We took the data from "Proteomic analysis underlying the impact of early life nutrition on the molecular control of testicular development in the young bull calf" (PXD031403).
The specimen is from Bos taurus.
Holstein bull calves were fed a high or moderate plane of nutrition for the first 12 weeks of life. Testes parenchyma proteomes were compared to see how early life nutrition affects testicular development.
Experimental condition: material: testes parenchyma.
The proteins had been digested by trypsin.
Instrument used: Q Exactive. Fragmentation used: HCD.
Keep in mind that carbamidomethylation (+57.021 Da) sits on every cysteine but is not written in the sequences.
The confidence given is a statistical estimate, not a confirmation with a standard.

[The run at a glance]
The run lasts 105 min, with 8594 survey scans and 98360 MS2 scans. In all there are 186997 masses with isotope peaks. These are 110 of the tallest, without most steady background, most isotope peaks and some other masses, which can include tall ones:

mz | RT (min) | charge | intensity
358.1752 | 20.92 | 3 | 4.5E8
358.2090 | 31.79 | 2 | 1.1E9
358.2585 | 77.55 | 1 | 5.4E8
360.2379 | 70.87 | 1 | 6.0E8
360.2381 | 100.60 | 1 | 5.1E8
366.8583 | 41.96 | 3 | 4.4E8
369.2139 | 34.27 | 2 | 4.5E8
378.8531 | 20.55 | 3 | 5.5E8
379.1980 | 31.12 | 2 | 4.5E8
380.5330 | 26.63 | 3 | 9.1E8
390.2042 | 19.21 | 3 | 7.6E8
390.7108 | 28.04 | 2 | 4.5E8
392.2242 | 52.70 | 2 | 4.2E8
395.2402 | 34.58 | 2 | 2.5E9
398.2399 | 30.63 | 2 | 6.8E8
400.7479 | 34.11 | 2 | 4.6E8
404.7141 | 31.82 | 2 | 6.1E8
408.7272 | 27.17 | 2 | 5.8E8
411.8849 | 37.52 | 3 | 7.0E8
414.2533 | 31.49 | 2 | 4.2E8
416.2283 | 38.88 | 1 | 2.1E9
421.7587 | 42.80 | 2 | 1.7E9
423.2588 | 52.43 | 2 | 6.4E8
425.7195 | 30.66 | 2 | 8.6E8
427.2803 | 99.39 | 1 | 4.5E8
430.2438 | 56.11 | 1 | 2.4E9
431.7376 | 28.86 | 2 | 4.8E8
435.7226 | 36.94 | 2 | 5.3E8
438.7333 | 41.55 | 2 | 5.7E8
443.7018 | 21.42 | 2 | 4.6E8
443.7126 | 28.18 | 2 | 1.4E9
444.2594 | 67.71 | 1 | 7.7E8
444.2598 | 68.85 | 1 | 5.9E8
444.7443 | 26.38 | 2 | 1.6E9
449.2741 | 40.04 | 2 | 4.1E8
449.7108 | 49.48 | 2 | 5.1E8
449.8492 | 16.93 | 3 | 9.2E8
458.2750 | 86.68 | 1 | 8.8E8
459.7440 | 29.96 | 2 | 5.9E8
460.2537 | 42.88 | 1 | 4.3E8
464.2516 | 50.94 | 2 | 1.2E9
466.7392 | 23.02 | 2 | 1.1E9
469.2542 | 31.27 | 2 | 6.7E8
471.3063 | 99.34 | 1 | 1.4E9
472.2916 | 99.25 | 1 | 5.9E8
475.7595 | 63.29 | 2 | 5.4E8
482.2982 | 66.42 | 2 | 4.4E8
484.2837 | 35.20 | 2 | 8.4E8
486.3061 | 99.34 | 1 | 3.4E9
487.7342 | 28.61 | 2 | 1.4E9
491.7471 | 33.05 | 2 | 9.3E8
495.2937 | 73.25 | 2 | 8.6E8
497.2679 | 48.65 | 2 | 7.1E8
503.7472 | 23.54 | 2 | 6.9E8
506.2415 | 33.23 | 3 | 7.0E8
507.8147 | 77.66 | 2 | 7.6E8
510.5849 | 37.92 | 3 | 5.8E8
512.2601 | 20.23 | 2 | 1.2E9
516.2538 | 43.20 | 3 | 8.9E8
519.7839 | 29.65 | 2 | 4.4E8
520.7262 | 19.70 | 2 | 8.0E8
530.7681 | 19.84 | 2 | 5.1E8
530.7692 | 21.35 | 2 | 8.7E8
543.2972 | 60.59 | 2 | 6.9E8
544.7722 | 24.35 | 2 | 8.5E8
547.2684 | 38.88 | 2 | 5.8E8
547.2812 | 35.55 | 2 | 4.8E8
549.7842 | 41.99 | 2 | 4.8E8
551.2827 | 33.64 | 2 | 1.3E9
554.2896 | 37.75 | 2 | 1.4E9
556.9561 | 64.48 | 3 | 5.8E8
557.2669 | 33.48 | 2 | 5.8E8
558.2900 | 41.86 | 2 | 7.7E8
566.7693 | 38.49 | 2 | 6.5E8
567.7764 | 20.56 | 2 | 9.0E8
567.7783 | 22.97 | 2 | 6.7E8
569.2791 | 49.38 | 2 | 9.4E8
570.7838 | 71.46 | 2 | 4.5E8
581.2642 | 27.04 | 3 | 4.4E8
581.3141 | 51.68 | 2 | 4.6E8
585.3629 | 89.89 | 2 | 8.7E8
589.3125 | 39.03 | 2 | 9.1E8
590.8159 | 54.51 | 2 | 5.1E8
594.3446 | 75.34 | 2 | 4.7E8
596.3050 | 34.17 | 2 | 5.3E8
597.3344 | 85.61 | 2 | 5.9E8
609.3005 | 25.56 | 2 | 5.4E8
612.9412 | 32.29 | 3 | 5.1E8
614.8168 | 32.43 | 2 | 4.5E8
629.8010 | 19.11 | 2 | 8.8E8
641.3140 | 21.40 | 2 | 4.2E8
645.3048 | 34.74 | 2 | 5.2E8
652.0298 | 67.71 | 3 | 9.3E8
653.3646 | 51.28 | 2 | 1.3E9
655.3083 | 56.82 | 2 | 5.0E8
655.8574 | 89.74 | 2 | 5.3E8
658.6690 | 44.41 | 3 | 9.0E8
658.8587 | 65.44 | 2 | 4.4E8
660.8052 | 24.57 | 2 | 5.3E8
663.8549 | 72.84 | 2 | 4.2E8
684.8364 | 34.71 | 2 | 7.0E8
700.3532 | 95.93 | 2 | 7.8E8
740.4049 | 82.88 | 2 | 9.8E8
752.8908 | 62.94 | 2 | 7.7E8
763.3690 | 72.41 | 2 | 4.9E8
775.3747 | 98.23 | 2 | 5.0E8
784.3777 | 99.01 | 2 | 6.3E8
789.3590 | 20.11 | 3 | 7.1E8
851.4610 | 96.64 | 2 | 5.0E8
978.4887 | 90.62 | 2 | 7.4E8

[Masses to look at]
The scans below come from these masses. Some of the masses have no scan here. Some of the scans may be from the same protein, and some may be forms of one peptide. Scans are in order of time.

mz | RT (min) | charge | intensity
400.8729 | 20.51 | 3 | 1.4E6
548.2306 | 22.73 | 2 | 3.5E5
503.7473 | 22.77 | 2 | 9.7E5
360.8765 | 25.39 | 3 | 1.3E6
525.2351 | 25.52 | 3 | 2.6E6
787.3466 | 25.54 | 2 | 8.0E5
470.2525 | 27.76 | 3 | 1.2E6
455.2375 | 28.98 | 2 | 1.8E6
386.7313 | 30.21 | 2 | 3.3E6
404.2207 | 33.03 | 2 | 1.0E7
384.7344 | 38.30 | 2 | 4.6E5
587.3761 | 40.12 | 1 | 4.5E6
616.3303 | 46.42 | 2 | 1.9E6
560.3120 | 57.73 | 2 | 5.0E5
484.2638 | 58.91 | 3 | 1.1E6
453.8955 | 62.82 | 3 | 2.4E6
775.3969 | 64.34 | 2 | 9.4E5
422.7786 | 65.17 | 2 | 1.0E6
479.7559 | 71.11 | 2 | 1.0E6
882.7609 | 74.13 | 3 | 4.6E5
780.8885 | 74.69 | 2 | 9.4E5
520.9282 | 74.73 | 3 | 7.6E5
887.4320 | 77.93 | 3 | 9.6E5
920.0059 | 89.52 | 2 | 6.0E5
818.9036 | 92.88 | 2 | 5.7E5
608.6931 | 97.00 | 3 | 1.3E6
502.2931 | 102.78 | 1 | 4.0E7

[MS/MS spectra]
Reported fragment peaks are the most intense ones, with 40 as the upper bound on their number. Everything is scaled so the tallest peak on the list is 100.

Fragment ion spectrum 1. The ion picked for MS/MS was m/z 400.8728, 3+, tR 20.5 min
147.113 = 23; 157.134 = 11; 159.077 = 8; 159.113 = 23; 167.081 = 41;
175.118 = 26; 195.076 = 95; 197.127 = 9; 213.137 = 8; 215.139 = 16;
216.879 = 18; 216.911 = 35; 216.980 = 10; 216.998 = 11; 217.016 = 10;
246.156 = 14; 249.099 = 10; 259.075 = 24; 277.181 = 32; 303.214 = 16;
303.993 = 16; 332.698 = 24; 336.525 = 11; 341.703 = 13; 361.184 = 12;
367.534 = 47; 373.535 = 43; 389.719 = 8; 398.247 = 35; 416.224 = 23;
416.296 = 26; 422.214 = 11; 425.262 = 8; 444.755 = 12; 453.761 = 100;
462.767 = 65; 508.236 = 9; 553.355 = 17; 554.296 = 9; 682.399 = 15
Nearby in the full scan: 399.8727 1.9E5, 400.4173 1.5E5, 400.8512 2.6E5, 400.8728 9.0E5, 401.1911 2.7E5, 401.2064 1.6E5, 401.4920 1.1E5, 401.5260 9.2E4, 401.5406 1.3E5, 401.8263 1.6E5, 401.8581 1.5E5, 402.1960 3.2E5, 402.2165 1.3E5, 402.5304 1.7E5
Marked peaks: 147.113 (y1); 303.214 (y2); 416.296 (y3); 553.355 (y4); 277.181 (y4(2+)); 682.399 (y5); 341.703 (y5(2+)); 398.247 (y6(2+)); 462.767 (y7(2+)); 332.698 (y5-H2O(2+)); 453.761 (y7-H2O(2+)); 259.075 (b2-H2O)
Peptide: EM(ox)ELEHIRK [99%]

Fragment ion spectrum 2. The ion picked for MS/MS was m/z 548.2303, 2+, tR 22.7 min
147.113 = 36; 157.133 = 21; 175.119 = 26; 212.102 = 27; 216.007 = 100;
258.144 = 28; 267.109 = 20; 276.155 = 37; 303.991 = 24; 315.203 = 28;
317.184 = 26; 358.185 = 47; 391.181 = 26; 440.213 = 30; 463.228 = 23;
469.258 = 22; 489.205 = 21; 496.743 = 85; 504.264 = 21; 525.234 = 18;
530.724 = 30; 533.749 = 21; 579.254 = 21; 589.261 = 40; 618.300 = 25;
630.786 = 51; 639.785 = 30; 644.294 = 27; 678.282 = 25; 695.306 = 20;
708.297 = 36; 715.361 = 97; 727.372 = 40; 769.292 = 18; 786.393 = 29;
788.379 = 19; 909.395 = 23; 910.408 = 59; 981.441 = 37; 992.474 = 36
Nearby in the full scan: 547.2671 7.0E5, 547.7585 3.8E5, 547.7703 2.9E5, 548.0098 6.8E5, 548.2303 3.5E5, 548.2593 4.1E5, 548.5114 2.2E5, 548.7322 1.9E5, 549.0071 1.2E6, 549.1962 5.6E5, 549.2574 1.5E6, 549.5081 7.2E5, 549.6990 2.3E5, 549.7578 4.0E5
Marked peaks: 175.119 (y1); 579.254 (y4); 708.297 (y5)
Peptide: NSWEM(ox)QER [90%]

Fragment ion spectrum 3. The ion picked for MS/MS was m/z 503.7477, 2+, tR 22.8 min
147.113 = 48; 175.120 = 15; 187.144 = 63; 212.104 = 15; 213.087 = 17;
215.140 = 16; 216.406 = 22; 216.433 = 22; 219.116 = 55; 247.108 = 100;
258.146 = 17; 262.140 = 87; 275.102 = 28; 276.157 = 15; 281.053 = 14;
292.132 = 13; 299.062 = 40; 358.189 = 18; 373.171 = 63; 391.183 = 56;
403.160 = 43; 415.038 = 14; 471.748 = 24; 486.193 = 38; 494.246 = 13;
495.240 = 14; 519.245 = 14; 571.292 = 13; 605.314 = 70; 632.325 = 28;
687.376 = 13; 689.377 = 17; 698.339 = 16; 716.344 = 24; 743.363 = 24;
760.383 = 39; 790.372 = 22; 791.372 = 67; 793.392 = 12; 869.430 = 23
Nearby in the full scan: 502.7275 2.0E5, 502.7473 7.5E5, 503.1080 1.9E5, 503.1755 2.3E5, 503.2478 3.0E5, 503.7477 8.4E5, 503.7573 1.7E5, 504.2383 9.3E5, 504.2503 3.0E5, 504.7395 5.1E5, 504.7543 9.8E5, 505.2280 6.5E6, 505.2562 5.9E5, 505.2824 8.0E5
Marked peaks: 147.113 (y1); 276.157 (y2); 519.245 (y4); 632.325 (y5); 760.383 (y6); 247.108 (b2); 258.146 (y2-H2O); 743.363 (y6-NH3); 219.116 (a2); 471.748 (precursor-CH4SO(2+)); 495.240 (precursor-NH3(2+))
Peptide: M(ox)VQLNEEK [99%]

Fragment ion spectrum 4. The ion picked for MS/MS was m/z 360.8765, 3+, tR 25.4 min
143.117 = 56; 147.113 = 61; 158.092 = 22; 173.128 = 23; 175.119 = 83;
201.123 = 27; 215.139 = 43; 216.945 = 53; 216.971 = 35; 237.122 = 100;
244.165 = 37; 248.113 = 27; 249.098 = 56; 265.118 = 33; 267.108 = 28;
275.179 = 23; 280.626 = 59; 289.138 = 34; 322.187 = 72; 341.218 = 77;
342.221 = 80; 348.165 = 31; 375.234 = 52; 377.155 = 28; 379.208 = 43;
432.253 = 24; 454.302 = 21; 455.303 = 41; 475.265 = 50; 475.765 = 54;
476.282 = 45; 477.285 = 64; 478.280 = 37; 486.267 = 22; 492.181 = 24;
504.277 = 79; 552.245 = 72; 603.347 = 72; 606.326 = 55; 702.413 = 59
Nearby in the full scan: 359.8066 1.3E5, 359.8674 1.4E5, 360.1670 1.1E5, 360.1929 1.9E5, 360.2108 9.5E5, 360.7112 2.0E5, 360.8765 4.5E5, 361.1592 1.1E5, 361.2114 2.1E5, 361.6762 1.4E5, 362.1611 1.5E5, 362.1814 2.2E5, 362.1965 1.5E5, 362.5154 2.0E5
Marked peaks: 175.119 (y1); 375.234 (y3); 504.277 (y4); 603.347 (y5); 702.413 (y6); 379.208 (b3); 478.280 (b4); 158.092 (y1-NH3); 486.267 (y4-H2O); 475.265 (y8-H2O(2+)); 475.765 (y8-H2O(2+)+i)
Peptide: IQHVVETVR [99%]

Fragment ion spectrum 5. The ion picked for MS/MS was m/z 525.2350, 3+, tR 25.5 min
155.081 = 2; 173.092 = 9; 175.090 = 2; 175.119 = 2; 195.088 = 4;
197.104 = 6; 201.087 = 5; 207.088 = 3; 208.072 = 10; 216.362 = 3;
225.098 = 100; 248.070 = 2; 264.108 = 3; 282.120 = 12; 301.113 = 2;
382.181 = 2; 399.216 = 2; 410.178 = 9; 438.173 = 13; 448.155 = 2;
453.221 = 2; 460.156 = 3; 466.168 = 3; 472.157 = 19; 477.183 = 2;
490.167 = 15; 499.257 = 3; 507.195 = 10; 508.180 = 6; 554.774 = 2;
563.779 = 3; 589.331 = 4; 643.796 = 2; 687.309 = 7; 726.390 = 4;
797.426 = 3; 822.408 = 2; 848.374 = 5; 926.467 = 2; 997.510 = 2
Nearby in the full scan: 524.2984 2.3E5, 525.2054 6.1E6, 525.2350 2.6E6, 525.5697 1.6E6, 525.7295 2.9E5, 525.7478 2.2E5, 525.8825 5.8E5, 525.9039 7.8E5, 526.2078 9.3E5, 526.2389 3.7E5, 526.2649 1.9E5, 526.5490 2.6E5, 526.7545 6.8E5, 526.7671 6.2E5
Marked peaks: 175.119 (y1); 589.331 (y5); 726.390 (y6); 797.426 (y7); 399.216 (y7(2+)); 926.467 (y8); 997.510 (y9); 499.257 (y9(2+)); 563.779 (y10(2+)); 643.796 (y11(2+)); 687.309 (y12(2+)); 201.087 (b2); 554.774 (y10-H2O(2+)); 173.092 (a2)
Peptide: AESCEAEAHAETLR [99%]

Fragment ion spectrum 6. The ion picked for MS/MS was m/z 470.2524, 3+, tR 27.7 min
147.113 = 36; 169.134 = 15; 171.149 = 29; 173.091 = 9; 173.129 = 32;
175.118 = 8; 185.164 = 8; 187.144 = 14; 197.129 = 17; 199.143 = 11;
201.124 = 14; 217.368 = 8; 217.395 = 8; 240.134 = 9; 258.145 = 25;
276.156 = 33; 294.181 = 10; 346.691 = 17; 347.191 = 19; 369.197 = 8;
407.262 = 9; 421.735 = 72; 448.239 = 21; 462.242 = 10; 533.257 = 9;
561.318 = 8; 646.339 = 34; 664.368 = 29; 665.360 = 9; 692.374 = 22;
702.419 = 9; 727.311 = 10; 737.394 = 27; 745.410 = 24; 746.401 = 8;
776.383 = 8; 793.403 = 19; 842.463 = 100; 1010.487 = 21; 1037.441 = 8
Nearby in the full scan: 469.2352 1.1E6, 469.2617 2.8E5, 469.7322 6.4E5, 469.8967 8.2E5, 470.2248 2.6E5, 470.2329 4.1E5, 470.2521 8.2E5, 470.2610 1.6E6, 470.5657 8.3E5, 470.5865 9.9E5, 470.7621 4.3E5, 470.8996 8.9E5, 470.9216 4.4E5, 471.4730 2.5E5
Marked peaks: 147.113 (y1); 737.394 (y6); 369.197 (y6(2+)); 1010.487 (y9); 199.143 (b2); 646.339 (y12-H2O(2+)); 171.149 (a2)
Peptide: VVTVSGEPEQVHK [90%]

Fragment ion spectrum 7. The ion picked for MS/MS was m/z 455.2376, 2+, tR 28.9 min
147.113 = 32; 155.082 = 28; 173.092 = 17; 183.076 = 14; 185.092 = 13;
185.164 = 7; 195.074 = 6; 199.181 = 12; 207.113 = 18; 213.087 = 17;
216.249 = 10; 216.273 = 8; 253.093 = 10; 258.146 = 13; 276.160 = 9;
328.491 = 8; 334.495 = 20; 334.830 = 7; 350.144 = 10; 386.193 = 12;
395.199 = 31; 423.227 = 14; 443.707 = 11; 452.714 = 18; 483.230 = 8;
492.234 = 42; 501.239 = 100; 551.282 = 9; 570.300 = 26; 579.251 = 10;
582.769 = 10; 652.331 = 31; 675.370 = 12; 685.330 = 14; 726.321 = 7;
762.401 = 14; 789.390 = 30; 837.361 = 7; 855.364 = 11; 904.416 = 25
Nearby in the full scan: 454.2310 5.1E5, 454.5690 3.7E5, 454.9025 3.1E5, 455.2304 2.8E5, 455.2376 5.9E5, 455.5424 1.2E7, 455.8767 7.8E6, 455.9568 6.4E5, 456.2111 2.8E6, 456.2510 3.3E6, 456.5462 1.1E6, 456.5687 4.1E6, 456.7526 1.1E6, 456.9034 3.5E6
Marked peaks: 147.113 (y1); 675.370 (y6); 762.401 (y7); 207.113 (a2)
Peptide: FSDAIQTK [90%]

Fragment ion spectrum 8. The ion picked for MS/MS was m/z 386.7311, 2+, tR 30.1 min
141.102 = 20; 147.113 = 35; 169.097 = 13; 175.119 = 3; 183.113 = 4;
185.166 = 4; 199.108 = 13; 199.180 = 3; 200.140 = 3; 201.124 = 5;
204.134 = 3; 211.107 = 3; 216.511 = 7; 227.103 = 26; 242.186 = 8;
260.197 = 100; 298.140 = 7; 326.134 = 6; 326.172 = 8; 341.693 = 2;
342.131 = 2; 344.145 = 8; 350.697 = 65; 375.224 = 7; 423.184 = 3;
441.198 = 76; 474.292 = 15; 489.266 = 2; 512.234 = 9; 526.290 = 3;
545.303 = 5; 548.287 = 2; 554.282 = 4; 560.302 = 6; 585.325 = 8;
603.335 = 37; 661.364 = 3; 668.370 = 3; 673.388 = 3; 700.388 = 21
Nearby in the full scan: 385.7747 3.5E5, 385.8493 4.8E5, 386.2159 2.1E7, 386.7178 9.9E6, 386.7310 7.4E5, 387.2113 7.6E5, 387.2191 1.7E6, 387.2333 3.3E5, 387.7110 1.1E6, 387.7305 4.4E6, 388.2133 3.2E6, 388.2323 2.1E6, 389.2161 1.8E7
Marked peaks: 147.113 (y1); 260.197 (y2); 489.266 (y4); 560.302 (y5); 673.388 (y6); 242.186 (y2-H2O); 185.166 (a2)
Peptide: VLADNLK [80%]
Likely interfering peptide: APEVDIK/2 at m/z 386.22, with 169.097 (b2); 298.140 (b3); 375.224 (y3); 474.292 (y4); 512.234 (b5); 603.335 (y5); 700.388 (y6)

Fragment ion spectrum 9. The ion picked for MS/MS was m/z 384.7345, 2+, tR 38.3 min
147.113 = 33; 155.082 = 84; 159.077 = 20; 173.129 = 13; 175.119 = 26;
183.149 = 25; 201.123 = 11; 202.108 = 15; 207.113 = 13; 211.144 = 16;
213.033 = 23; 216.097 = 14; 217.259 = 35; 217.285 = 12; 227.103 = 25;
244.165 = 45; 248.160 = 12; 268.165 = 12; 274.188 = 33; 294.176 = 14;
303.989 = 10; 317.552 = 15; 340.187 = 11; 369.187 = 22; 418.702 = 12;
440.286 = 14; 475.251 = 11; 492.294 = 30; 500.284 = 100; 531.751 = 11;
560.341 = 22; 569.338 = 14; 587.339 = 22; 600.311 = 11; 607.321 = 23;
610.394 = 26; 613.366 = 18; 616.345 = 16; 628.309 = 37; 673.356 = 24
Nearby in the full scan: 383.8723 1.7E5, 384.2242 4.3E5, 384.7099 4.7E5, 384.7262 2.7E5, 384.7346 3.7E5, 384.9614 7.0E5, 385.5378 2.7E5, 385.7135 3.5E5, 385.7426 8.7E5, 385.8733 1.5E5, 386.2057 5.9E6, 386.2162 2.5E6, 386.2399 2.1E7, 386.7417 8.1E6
Marked peaks: 147.113 (y1); 244.165 (y2); 440.286 (y4); 610.394 (y6); 159.077 (b2); 216.097 (b3)
Peptide: SAGLPVPK [98%]

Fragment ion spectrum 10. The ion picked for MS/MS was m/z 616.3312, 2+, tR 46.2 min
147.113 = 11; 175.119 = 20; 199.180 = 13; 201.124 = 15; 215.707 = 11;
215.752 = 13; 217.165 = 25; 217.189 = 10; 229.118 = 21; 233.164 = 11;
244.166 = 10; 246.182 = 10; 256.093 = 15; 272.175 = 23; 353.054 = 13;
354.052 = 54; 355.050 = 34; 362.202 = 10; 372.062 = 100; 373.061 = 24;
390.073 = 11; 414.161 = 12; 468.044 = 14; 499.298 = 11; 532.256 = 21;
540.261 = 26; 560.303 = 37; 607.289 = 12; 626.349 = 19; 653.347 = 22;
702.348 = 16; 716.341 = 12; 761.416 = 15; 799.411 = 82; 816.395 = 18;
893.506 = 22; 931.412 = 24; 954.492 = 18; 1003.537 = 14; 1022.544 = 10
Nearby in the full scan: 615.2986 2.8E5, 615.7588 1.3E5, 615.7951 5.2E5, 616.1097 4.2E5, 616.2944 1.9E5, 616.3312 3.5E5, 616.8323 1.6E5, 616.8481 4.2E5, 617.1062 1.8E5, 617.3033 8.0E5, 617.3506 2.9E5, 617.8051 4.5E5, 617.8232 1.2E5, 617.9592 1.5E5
Marked peaks: 147.113 (y1); 362.202 (y3); 761.416 (y7); 1003.537 (y9); 229.118 (b2); 540.261 (b5-H2O); 201.124 (a2)
Peptide: VEELSQALSQK [90%]

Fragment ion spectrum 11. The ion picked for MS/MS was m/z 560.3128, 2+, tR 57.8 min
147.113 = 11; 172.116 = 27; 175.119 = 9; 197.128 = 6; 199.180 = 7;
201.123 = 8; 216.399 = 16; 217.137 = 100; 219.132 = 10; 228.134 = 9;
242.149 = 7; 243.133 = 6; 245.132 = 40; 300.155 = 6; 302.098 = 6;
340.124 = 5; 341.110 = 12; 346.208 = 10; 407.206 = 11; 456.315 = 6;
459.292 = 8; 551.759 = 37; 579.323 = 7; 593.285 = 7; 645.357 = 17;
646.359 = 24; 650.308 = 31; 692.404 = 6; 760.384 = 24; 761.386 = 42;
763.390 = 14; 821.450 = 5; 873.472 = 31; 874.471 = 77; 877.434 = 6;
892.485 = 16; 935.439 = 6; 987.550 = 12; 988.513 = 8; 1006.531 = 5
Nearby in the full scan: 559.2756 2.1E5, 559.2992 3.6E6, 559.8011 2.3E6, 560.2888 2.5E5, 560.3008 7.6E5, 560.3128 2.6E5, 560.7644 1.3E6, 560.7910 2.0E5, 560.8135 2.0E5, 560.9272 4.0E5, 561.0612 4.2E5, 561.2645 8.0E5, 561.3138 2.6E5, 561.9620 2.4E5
Marked peaks: 175.119 (y1); 579.323 (y4); 692.404 (y5); 821.450 (y6); 892.485 (y7); 1006.531 (y8); 228.134 (b2); 874.471 (y7-H2O); 988.513 (y8-H2O)
Peptide: LNAELIQYR [99%]
Likely interfering peptide: MLLDGEIQAK/2 at m/z 559.30, with 147.113 (y1); 245.132 (b2); 346.208 (y3); 459.292 (y4); 645.357 (y6); 760.384 (y7); 873.472 (y8)

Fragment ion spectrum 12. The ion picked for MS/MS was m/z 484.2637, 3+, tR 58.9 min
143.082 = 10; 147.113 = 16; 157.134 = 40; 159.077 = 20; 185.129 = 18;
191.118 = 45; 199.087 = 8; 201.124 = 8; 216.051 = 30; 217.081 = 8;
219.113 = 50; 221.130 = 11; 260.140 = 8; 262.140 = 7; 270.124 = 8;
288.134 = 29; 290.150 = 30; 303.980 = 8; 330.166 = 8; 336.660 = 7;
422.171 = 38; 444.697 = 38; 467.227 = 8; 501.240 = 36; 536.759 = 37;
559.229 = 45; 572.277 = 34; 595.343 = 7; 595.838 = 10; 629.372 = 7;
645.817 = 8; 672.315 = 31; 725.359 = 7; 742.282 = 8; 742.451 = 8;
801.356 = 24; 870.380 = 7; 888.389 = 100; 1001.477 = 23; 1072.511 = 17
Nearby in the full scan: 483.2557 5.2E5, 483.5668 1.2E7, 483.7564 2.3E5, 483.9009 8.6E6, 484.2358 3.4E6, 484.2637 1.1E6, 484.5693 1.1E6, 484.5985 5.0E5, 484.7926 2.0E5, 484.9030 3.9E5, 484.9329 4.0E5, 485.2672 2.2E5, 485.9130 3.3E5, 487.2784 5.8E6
Marked peaks: 629.372 (y5); 742.451 (y6); 572.277 (b5); 595.343 (y10-H2O(2+)); 595.838 (y10-NH3(2+)); 467.227 (b4-H2O)
Peptide: DQQLSHLQNLVR [75%]

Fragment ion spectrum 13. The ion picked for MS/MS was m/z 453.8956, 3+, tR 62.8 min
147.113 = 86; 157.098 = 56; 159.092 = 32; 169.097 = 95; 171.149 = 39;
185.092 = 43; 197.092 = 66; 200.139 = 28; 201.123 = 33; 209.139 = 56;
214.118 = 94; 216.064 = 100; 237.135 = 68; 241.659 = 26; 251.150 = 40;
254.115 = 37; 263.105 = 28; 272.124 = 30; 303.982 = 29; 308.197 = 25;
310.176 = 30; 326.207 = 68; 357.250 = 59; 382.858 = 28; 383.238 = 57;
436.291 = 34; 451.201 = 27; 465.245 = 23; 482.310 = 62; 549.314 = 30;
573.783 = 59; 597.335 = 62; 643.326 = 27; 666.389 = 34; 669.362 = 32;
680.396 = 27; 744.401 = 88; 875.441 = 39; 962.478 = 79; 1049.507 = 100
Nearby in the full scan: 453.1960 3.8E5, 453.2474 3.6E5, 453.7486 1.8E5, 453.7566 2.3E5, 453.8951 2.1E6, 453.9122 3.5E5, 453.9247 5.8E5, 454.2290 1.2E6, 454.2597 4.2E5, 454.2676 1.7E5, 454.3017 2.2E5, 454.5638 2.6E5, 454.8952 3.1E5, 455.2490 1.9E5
Marked peaks: 147.113 (y1); 383.238 (y3); 482.310 (y4); 241.659 (y4(2+)); 597.335 (y5); 744.401 (y6); 875.441 (y7); 962.478 (y8); 1049.507 (y9); 573.783 (y10(2+)); 382.858 (y10(3+)); 214.118 (b2); 197.092 (b2-NH3); 157.098 (internal PS-CO); 185.092 (internal PS); 209.139 (internal VH-CO); 237.135 (internal VH); 254.115 (internal PSS-H2O); 272.124 (internal PSS)
Peptide: VNPSSMFDVHVK [99%]

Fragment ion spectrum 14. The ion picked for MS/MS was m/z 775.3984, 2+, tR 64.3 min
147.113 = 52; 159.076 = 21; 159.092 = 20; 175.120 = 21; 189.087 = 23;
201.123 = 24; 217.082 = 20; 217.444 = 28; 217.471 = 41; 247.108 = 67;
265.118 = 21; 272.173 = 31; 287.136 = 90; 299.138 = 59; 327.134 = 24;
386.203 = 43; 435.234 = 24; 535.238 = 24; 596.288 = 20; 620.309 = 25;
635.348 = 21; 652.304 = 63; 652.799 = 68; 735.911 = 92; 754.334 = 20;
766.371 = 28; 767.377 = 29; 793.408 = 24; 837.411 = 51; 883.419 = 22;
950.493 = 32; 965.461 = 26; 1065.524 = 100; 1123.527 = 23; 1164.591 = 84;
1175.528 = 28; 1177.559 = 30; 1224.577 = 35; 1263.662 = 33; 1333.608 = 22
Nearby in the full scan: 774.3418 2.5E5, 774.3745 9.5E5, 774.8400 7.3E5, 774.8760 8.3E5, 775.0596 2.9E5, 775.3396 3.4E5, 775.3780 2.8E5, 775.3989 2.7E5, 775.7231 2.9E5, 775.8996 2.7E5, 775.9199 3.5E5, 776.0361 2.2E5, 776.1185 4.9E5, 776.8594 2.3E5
Marked peaks: 175.120 (y1); 272.173 (y2); 435.234 (y3); 635.348 (y5); 837.411 (y7); 950.493 (y8); 1065.524 (y9); 1164.591 (y10); 1263.662 (y11); 159.076 (b2); 287.136 (b3); 386.203 (b4)
Peptide: TGQVVDLSDTVYPR [99%]

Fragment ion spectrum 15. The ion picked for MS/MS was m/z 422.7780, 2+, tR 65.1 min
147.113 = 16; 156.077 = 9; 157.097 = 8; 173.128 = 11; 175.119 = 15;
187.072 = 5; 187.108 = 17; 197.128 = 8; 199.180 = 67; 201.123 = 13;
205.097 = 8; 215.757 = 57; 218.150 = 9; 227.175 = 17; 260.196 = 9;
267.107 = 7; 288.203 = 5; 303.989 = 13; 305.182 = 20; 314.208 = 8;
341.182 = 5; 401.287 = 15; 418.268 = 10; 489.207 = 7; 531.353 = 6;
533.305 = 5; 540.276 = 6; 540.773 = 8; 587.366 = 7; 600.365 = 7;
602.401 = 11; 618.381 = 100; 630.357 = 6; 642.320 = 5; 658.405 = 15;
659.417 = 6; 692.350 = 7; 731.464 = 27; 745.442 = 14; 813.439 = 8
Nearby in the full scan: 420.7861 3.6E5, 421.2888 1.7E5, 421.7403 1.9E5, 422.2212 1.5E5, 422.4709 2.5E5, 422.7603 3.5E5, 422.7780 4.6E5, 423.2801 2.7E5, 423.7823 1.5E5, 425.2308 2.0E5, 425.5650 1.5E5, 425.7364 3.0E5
Marked peaks: 147.113 (y1); 218.150 (y2); 305.182 (y3); 418.268 (y4); 531.353 (y5); 618.381 (y6); 731.464 (y7); 227.175 (b2); 314.208 (b3); 201.123 (y2-NH3); 600.365 (y6-H2O); 199.180 (a2)
Peptide: IISLLSAK [99%]

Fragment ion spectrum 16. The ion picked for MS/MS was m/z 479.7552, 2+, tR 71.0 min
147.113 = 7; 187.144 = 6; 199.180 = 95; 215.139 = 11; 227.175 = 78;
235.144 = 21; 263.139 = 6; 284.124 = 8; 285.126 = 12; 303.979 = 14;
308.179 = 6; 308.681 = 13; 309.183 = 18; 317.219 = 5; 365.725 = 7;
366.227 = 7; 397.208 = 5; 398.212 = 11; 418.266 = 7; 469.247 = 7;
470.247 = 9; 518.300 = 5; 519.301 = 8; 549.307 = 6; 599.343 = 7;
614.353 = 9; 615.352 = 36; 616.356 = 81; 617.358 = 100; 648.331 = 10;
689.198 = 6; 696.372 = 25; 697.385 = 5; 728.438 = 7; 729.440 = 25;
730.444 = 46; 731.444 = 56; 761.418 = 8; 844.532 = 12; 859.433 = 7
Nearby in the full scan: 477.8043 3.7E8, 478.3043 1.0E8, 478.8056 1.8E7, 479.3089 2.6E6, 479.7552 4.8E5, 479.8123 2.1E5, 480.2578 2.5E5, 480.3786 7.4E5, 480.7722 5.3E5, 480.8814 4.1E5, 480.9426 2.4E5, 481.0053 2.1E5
Marked peaks: 147.113 (y1); 317.219 (y3); 418.266 (y4); 549.307 (y5); 696.372 (y6); 859.433 (y7); 263.139 (b2); 235.144 (a2)
Peptide: VYFMTLGK [90%]

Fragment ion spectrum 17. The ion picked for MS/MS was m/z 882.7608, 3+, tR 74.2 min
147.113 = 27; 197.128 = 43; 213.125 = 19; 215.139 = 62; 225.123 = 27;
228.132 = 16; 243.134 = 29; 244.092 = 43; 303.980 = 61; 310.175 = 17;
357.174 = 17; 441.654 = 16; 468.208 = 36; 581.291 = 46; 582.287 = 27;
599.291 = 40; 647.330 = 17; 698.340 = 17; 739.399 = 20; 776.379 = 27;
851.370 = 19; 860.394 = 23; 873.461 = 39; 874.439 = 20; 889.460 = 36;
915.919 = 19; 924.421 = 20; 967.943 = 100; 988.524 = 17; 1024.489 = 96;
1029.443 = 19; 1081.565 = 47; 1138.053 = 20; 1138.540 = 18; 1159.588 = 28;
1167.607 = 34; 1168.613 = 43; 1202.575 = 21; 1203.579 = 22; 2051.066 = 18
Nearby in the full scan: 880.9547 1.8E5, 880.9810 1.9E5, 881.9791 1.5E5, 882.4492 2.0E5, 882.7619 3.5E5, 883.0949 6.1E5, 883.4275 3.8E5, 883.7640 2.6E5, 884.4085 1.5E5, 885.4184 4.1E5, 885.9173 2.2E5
Marked peaks: 147.113 (y1); 647.330 (y5); 776.379 (y6); 889.460 (y7); 988.524 (y8); 860.394 (y14(2+)); 924.421 (y15(2+)); 967.943 (y16(2+)); 1024.489 (y17(2+)); 1138.053 (y19(2+)); 1202.575 (y20(2+)); 243.134 (b2); 915.919 (y15-NH3(2+)); 225.123 (b2-H2O); 468.208 (b4-H2O); 581.291 (b5-H2O); 582.287 (b5-NH3); 215.139 (a2); 228.132 (internal NL); 244.092 (internal EN); 357.174 (internal LEN)
Peptide: ELENLLSQEEEENTVLEEENKK [99%]

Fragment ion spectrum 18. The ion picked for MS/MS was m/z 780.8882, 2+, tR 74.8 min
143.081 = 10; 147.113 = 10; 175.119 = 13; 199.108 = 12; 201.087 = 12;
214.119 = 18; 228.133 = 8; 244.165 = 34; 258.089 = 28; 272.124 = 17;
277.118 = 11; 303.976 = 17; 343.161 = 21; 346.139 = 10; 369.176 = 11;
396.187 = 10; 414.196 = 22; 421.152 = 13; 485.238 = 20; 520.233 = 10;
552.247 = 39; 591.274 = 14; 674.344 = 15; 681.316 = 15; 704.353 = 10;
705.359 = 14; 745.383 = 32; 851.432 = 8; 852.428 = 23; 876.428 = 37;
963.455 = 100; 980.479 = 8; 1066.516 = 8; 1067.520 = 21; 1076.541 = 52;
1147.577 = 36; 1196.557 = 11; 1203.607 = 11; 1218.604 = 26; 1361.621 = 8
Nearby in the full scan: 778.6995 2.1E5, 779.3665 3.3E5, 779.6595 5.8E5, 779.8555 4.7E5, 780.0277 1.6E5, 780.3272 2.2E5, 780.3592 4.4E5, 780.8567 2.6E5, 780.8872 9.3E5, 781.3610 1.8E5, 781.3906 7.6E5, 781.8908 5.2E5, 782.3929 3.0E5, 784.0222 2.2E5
Marked peaks: 175.119 (y1); 674.344 (y5); 745.383 (y6); 876.428 (y7); 963.455 (y8); 1076.541 (y9); 1147.577 (y10); 1218.604 (y11); 143.081 (b2); 214.119 (b3); 343.161 (b4); 414.196 (b5); 485.238 (b6); 396.187 (b5-H2O); 201.087 (internal AE); 272.124 (internal AAE)
Peptide: AAAEAALSMAEEQIR [99%]
Likely interfering peptide: ESFESQFLADTER/2 at m/z 779.86, with 520.233 (y4); 591.274 (y5); 704.353 (y6); 1066.516 (y9)

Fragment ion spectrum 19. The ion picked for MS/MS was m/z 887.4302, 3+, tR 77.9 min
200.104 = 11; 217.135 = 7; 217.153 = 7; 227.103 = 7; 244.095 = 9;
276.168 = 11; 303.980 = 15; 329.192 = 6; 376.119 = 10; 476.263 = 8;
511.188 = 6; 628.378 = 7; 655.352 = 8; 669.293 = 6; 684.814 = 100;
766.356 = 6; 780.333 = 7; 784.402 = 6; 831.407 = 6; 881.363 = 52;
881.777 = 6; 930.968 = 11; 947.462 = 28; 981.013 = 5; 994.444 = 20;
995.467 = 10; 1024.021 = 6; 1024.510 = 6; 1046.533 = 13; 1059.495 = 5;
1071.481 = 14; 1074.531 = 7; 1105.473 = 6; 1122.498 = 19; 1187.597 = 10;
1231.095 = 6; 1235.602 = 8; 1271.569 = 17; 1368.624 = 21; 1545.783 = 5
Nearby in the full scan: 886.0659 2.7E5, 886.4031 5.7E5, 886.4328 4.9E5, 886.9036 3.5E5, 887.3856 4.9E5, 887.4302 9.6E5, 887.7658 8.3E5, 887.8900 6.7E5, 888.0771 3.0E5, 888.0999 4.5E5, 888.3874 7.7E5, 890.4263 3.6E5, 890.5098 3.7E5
Marked peaks: 655.352 (y5); 784.402 (y6); 947.462 (y7); 1046.533 (y8); 1545.783 (y13); 930.968 (y16(2+)); 1024.021 (y18(2+)); 1074.531 (y19(2+)); 1187.597 (y21(2+)); 1231.095 (y22(2+)); 200.104 (b2); 881.777 (precursor-NH3(3+))
Peptide: QASPETSVSLN(deam)GSQNLVYETEHLR [80%]

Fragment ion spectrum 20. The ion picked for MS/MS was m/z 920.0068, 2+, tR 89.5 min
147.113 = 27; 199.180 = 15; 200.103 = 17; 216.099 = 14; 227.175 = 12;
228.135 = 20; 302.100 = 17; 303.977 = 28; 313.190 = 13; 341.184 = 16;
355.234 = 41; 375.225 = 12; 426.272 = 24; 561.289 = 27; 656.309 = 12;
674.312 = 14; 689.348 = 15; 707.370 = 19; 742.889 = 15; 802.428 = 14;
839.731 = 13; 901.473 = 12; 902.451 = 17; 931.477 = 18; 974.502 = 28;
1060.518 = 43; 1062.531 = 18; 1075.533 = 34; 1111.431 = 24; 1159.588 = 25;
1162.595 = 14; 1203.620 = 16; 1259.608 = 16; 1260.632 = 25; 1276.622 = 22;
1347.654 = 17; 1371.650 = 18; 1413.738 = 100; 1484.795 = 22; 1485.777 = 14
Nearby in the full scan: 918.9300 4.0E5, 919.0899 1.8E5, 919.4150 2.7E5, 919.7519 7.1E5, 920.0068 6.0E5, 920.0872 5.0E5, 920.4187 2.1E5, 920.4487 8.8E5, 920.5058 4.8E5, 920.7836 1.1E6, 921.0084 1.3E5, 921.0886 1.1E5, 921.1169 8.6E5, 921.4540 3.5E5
Marked peaks: 147.113 (y1); 1075.533 (y9); 1203.620 (y10); 1413.738 (y12); 707.370 (y12(2+)); 1484.795 (y13); 742.889 (y13(2+)); 227.175 (b2); 355.234 (b3); 426.272 (b4); 199.180 (a2); 313.190 (internal LQA)
Peptide: LLQAPLQGELSEQVWK [90%]

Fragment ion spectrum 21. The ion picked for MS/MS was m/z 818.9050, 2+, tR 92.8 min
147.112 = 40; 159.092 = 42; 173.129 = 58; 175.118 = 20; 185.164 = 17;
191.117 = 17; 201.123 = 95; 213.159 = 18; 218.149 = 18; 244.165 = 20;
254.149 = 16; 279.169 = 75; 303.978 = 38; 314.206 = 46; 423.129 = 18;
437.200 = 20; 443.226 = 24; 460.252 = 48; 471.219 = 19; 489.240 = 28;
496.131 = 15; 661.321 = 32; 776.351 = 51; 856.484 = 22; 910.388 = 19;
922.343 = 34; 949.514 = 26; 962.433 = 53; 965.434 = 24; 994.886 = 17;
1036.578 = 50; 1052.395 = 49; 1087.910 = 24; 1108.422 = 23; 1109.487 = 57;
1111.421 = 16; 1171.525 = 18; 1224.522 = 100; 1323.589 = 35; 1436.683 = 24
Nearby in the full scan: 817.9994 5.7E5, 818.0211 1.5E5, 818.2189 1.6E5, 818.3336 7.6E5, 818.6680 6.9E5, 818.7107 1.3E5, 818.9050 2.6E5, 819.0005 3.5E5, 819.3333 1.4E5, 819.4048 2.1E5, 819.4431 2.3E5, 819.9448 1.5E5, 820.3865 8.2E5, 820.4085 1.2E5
Marked peaks: 175.118 (y1); 489.240 (y4); 661.321 (y6); 776.351 (y7); 962.433 (y8); 1109.487 (y9); 1224.522 (y10); 1323.589 (y11); 1436.683 (y12); 201.123 (b2); 314.206 (b3); 173.129 (a2); 185.164 (internal VL-CO); 213.159 (internal VL); 159.092 (immonium W)
Peptide: TVLVDFWDTAGQER [99%]

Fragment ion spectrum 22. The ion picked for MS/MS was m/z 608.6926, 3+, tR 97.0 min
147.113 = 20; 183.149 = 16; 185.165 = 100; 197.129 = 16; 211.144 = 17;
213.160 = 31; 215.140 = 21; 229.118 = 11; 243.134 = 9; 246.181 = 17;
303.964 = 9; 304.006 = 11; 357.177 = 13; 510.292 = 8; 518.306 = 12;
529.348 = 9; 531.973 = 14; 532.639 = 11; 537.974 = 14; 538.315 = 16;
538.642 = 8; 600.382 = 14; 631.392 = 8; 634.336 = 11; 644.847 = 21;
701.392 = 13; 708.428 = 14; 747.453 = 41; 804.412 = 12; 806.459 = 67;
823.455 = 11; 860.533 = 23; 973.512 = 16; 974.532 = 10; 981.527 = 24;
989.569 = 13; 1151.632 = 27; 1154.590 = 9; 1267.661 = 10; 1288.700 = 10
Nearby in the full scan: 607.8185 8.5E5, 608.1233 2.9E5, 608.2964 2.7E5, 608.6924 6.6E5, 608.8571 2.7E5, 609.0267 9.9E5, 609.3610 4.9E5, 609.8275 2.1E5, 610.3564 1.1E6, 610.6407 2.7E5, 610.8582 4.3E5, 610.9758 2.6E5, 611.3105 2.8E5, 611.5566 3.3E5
Marked peaks: 147.113 (y1); 246.181 (y2); 708.428 (y6); 823.455 (y7); 981.527 (y9); 1151.632 (y11); 1288.700 (y12); 644.847 (y12(2+)); 701.392 (y13(2+)); 806.459 (y15(2+)); 537.974 (y15(3+)); 213.160 (b2); 185.165 (a2); 183.149 (internal LP-CO); 211.144 (internal LP); 518.306 (internal PILHG); 631.392 (internal PILHGL)
Peptide: VLPILHGLGTDSYLVVK [99%]

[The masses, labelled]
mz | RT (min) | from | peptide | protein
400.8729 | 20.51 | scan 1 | EM(ox)ELEHIRK | GOLGB1
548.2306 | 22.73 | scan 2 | NSWEM(ox)QER | GOLGB1
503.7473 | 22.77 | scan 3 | M(ox)VQLNEEK | GOLGB1
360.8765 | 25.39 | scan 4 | IQHVVETVR | GOLGB1
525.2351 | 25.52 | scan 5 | AESCEAEAHAETLR | GOLGB1
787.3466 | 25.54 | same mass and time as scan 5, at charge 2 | AESCEAEAHAETLR | GOLGB1
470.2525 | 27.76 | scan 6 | VVTVSGEPEQVHK | NOVA2
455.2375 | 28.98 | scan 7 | FSDAIQTK | GOLGB1
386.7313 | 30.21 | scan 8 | VLADNLK (uncertain) | GOLGB1, if the peptide is right
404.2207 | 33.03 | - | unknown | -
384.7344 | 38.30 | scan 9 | SAGLPVPK | NAV2
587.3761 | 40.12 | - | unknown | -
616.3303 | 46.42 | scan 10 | VEELSQALSQK | GOLGB1
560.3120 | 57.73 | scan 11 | LNAELIQYR | GOLGB1
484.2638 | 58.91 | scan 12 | DQQLSHLQNLVR (uncertain) | GOLGB1, if the peptide is right
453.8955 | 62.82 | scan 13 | VNPSSMFDVHVK | PYGB
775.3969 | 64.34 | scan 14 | TGQVVDLSDTVYPR | XIAP
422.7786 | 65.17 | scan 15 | IISLLSAK | GOLGB1
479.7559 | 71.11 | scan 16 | VYFMTLGK | Nik related kinase (A0A3Q1LI24)
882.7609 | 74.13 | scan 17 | ELENLLSQEEEENTVLEEENKK | GOLGB1
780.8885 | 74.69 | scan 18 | AAAEAALSMAEEQIR | GOLGB1
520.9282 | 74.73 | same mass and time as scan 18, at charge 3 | AAAEAALSMAEEQIR | GOLGB1
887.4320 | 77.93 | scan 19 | QASPETSVSLN(deam)GSQNLVYETEHLR (uncertain) | GOLGB1, if the peptide is right
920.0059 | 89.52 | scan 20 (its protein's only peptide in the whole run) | LLQAPLQGELSEQVWK | SCARA5 (rests on one peptide)
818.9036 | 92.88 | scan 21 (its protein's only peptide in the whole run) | TVLVDFWDTAGQER | RABL2B (rests on one peptide)
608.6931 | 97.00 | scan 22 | VLPILHGLGTDSYLVVK | ARAP1
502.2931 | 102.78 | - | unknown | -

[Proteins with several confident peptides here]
- Scans 1, 2, 3, 4, 5, 7, 10, 11, 15, 17 and 18: 11 peptides of Golgin B1 (GOLGB1, A0AAA9T5L8). These scans cover residues 830-840, 883-890, 1039-1047, 1327-1340, 1601-1609, 2184-2191, 2353-2360, 2381-2402, 2498-2506, 2926-2933 and 3138-3152 of its 3232 residues. Scans 8, 12 and 19 may belong here too.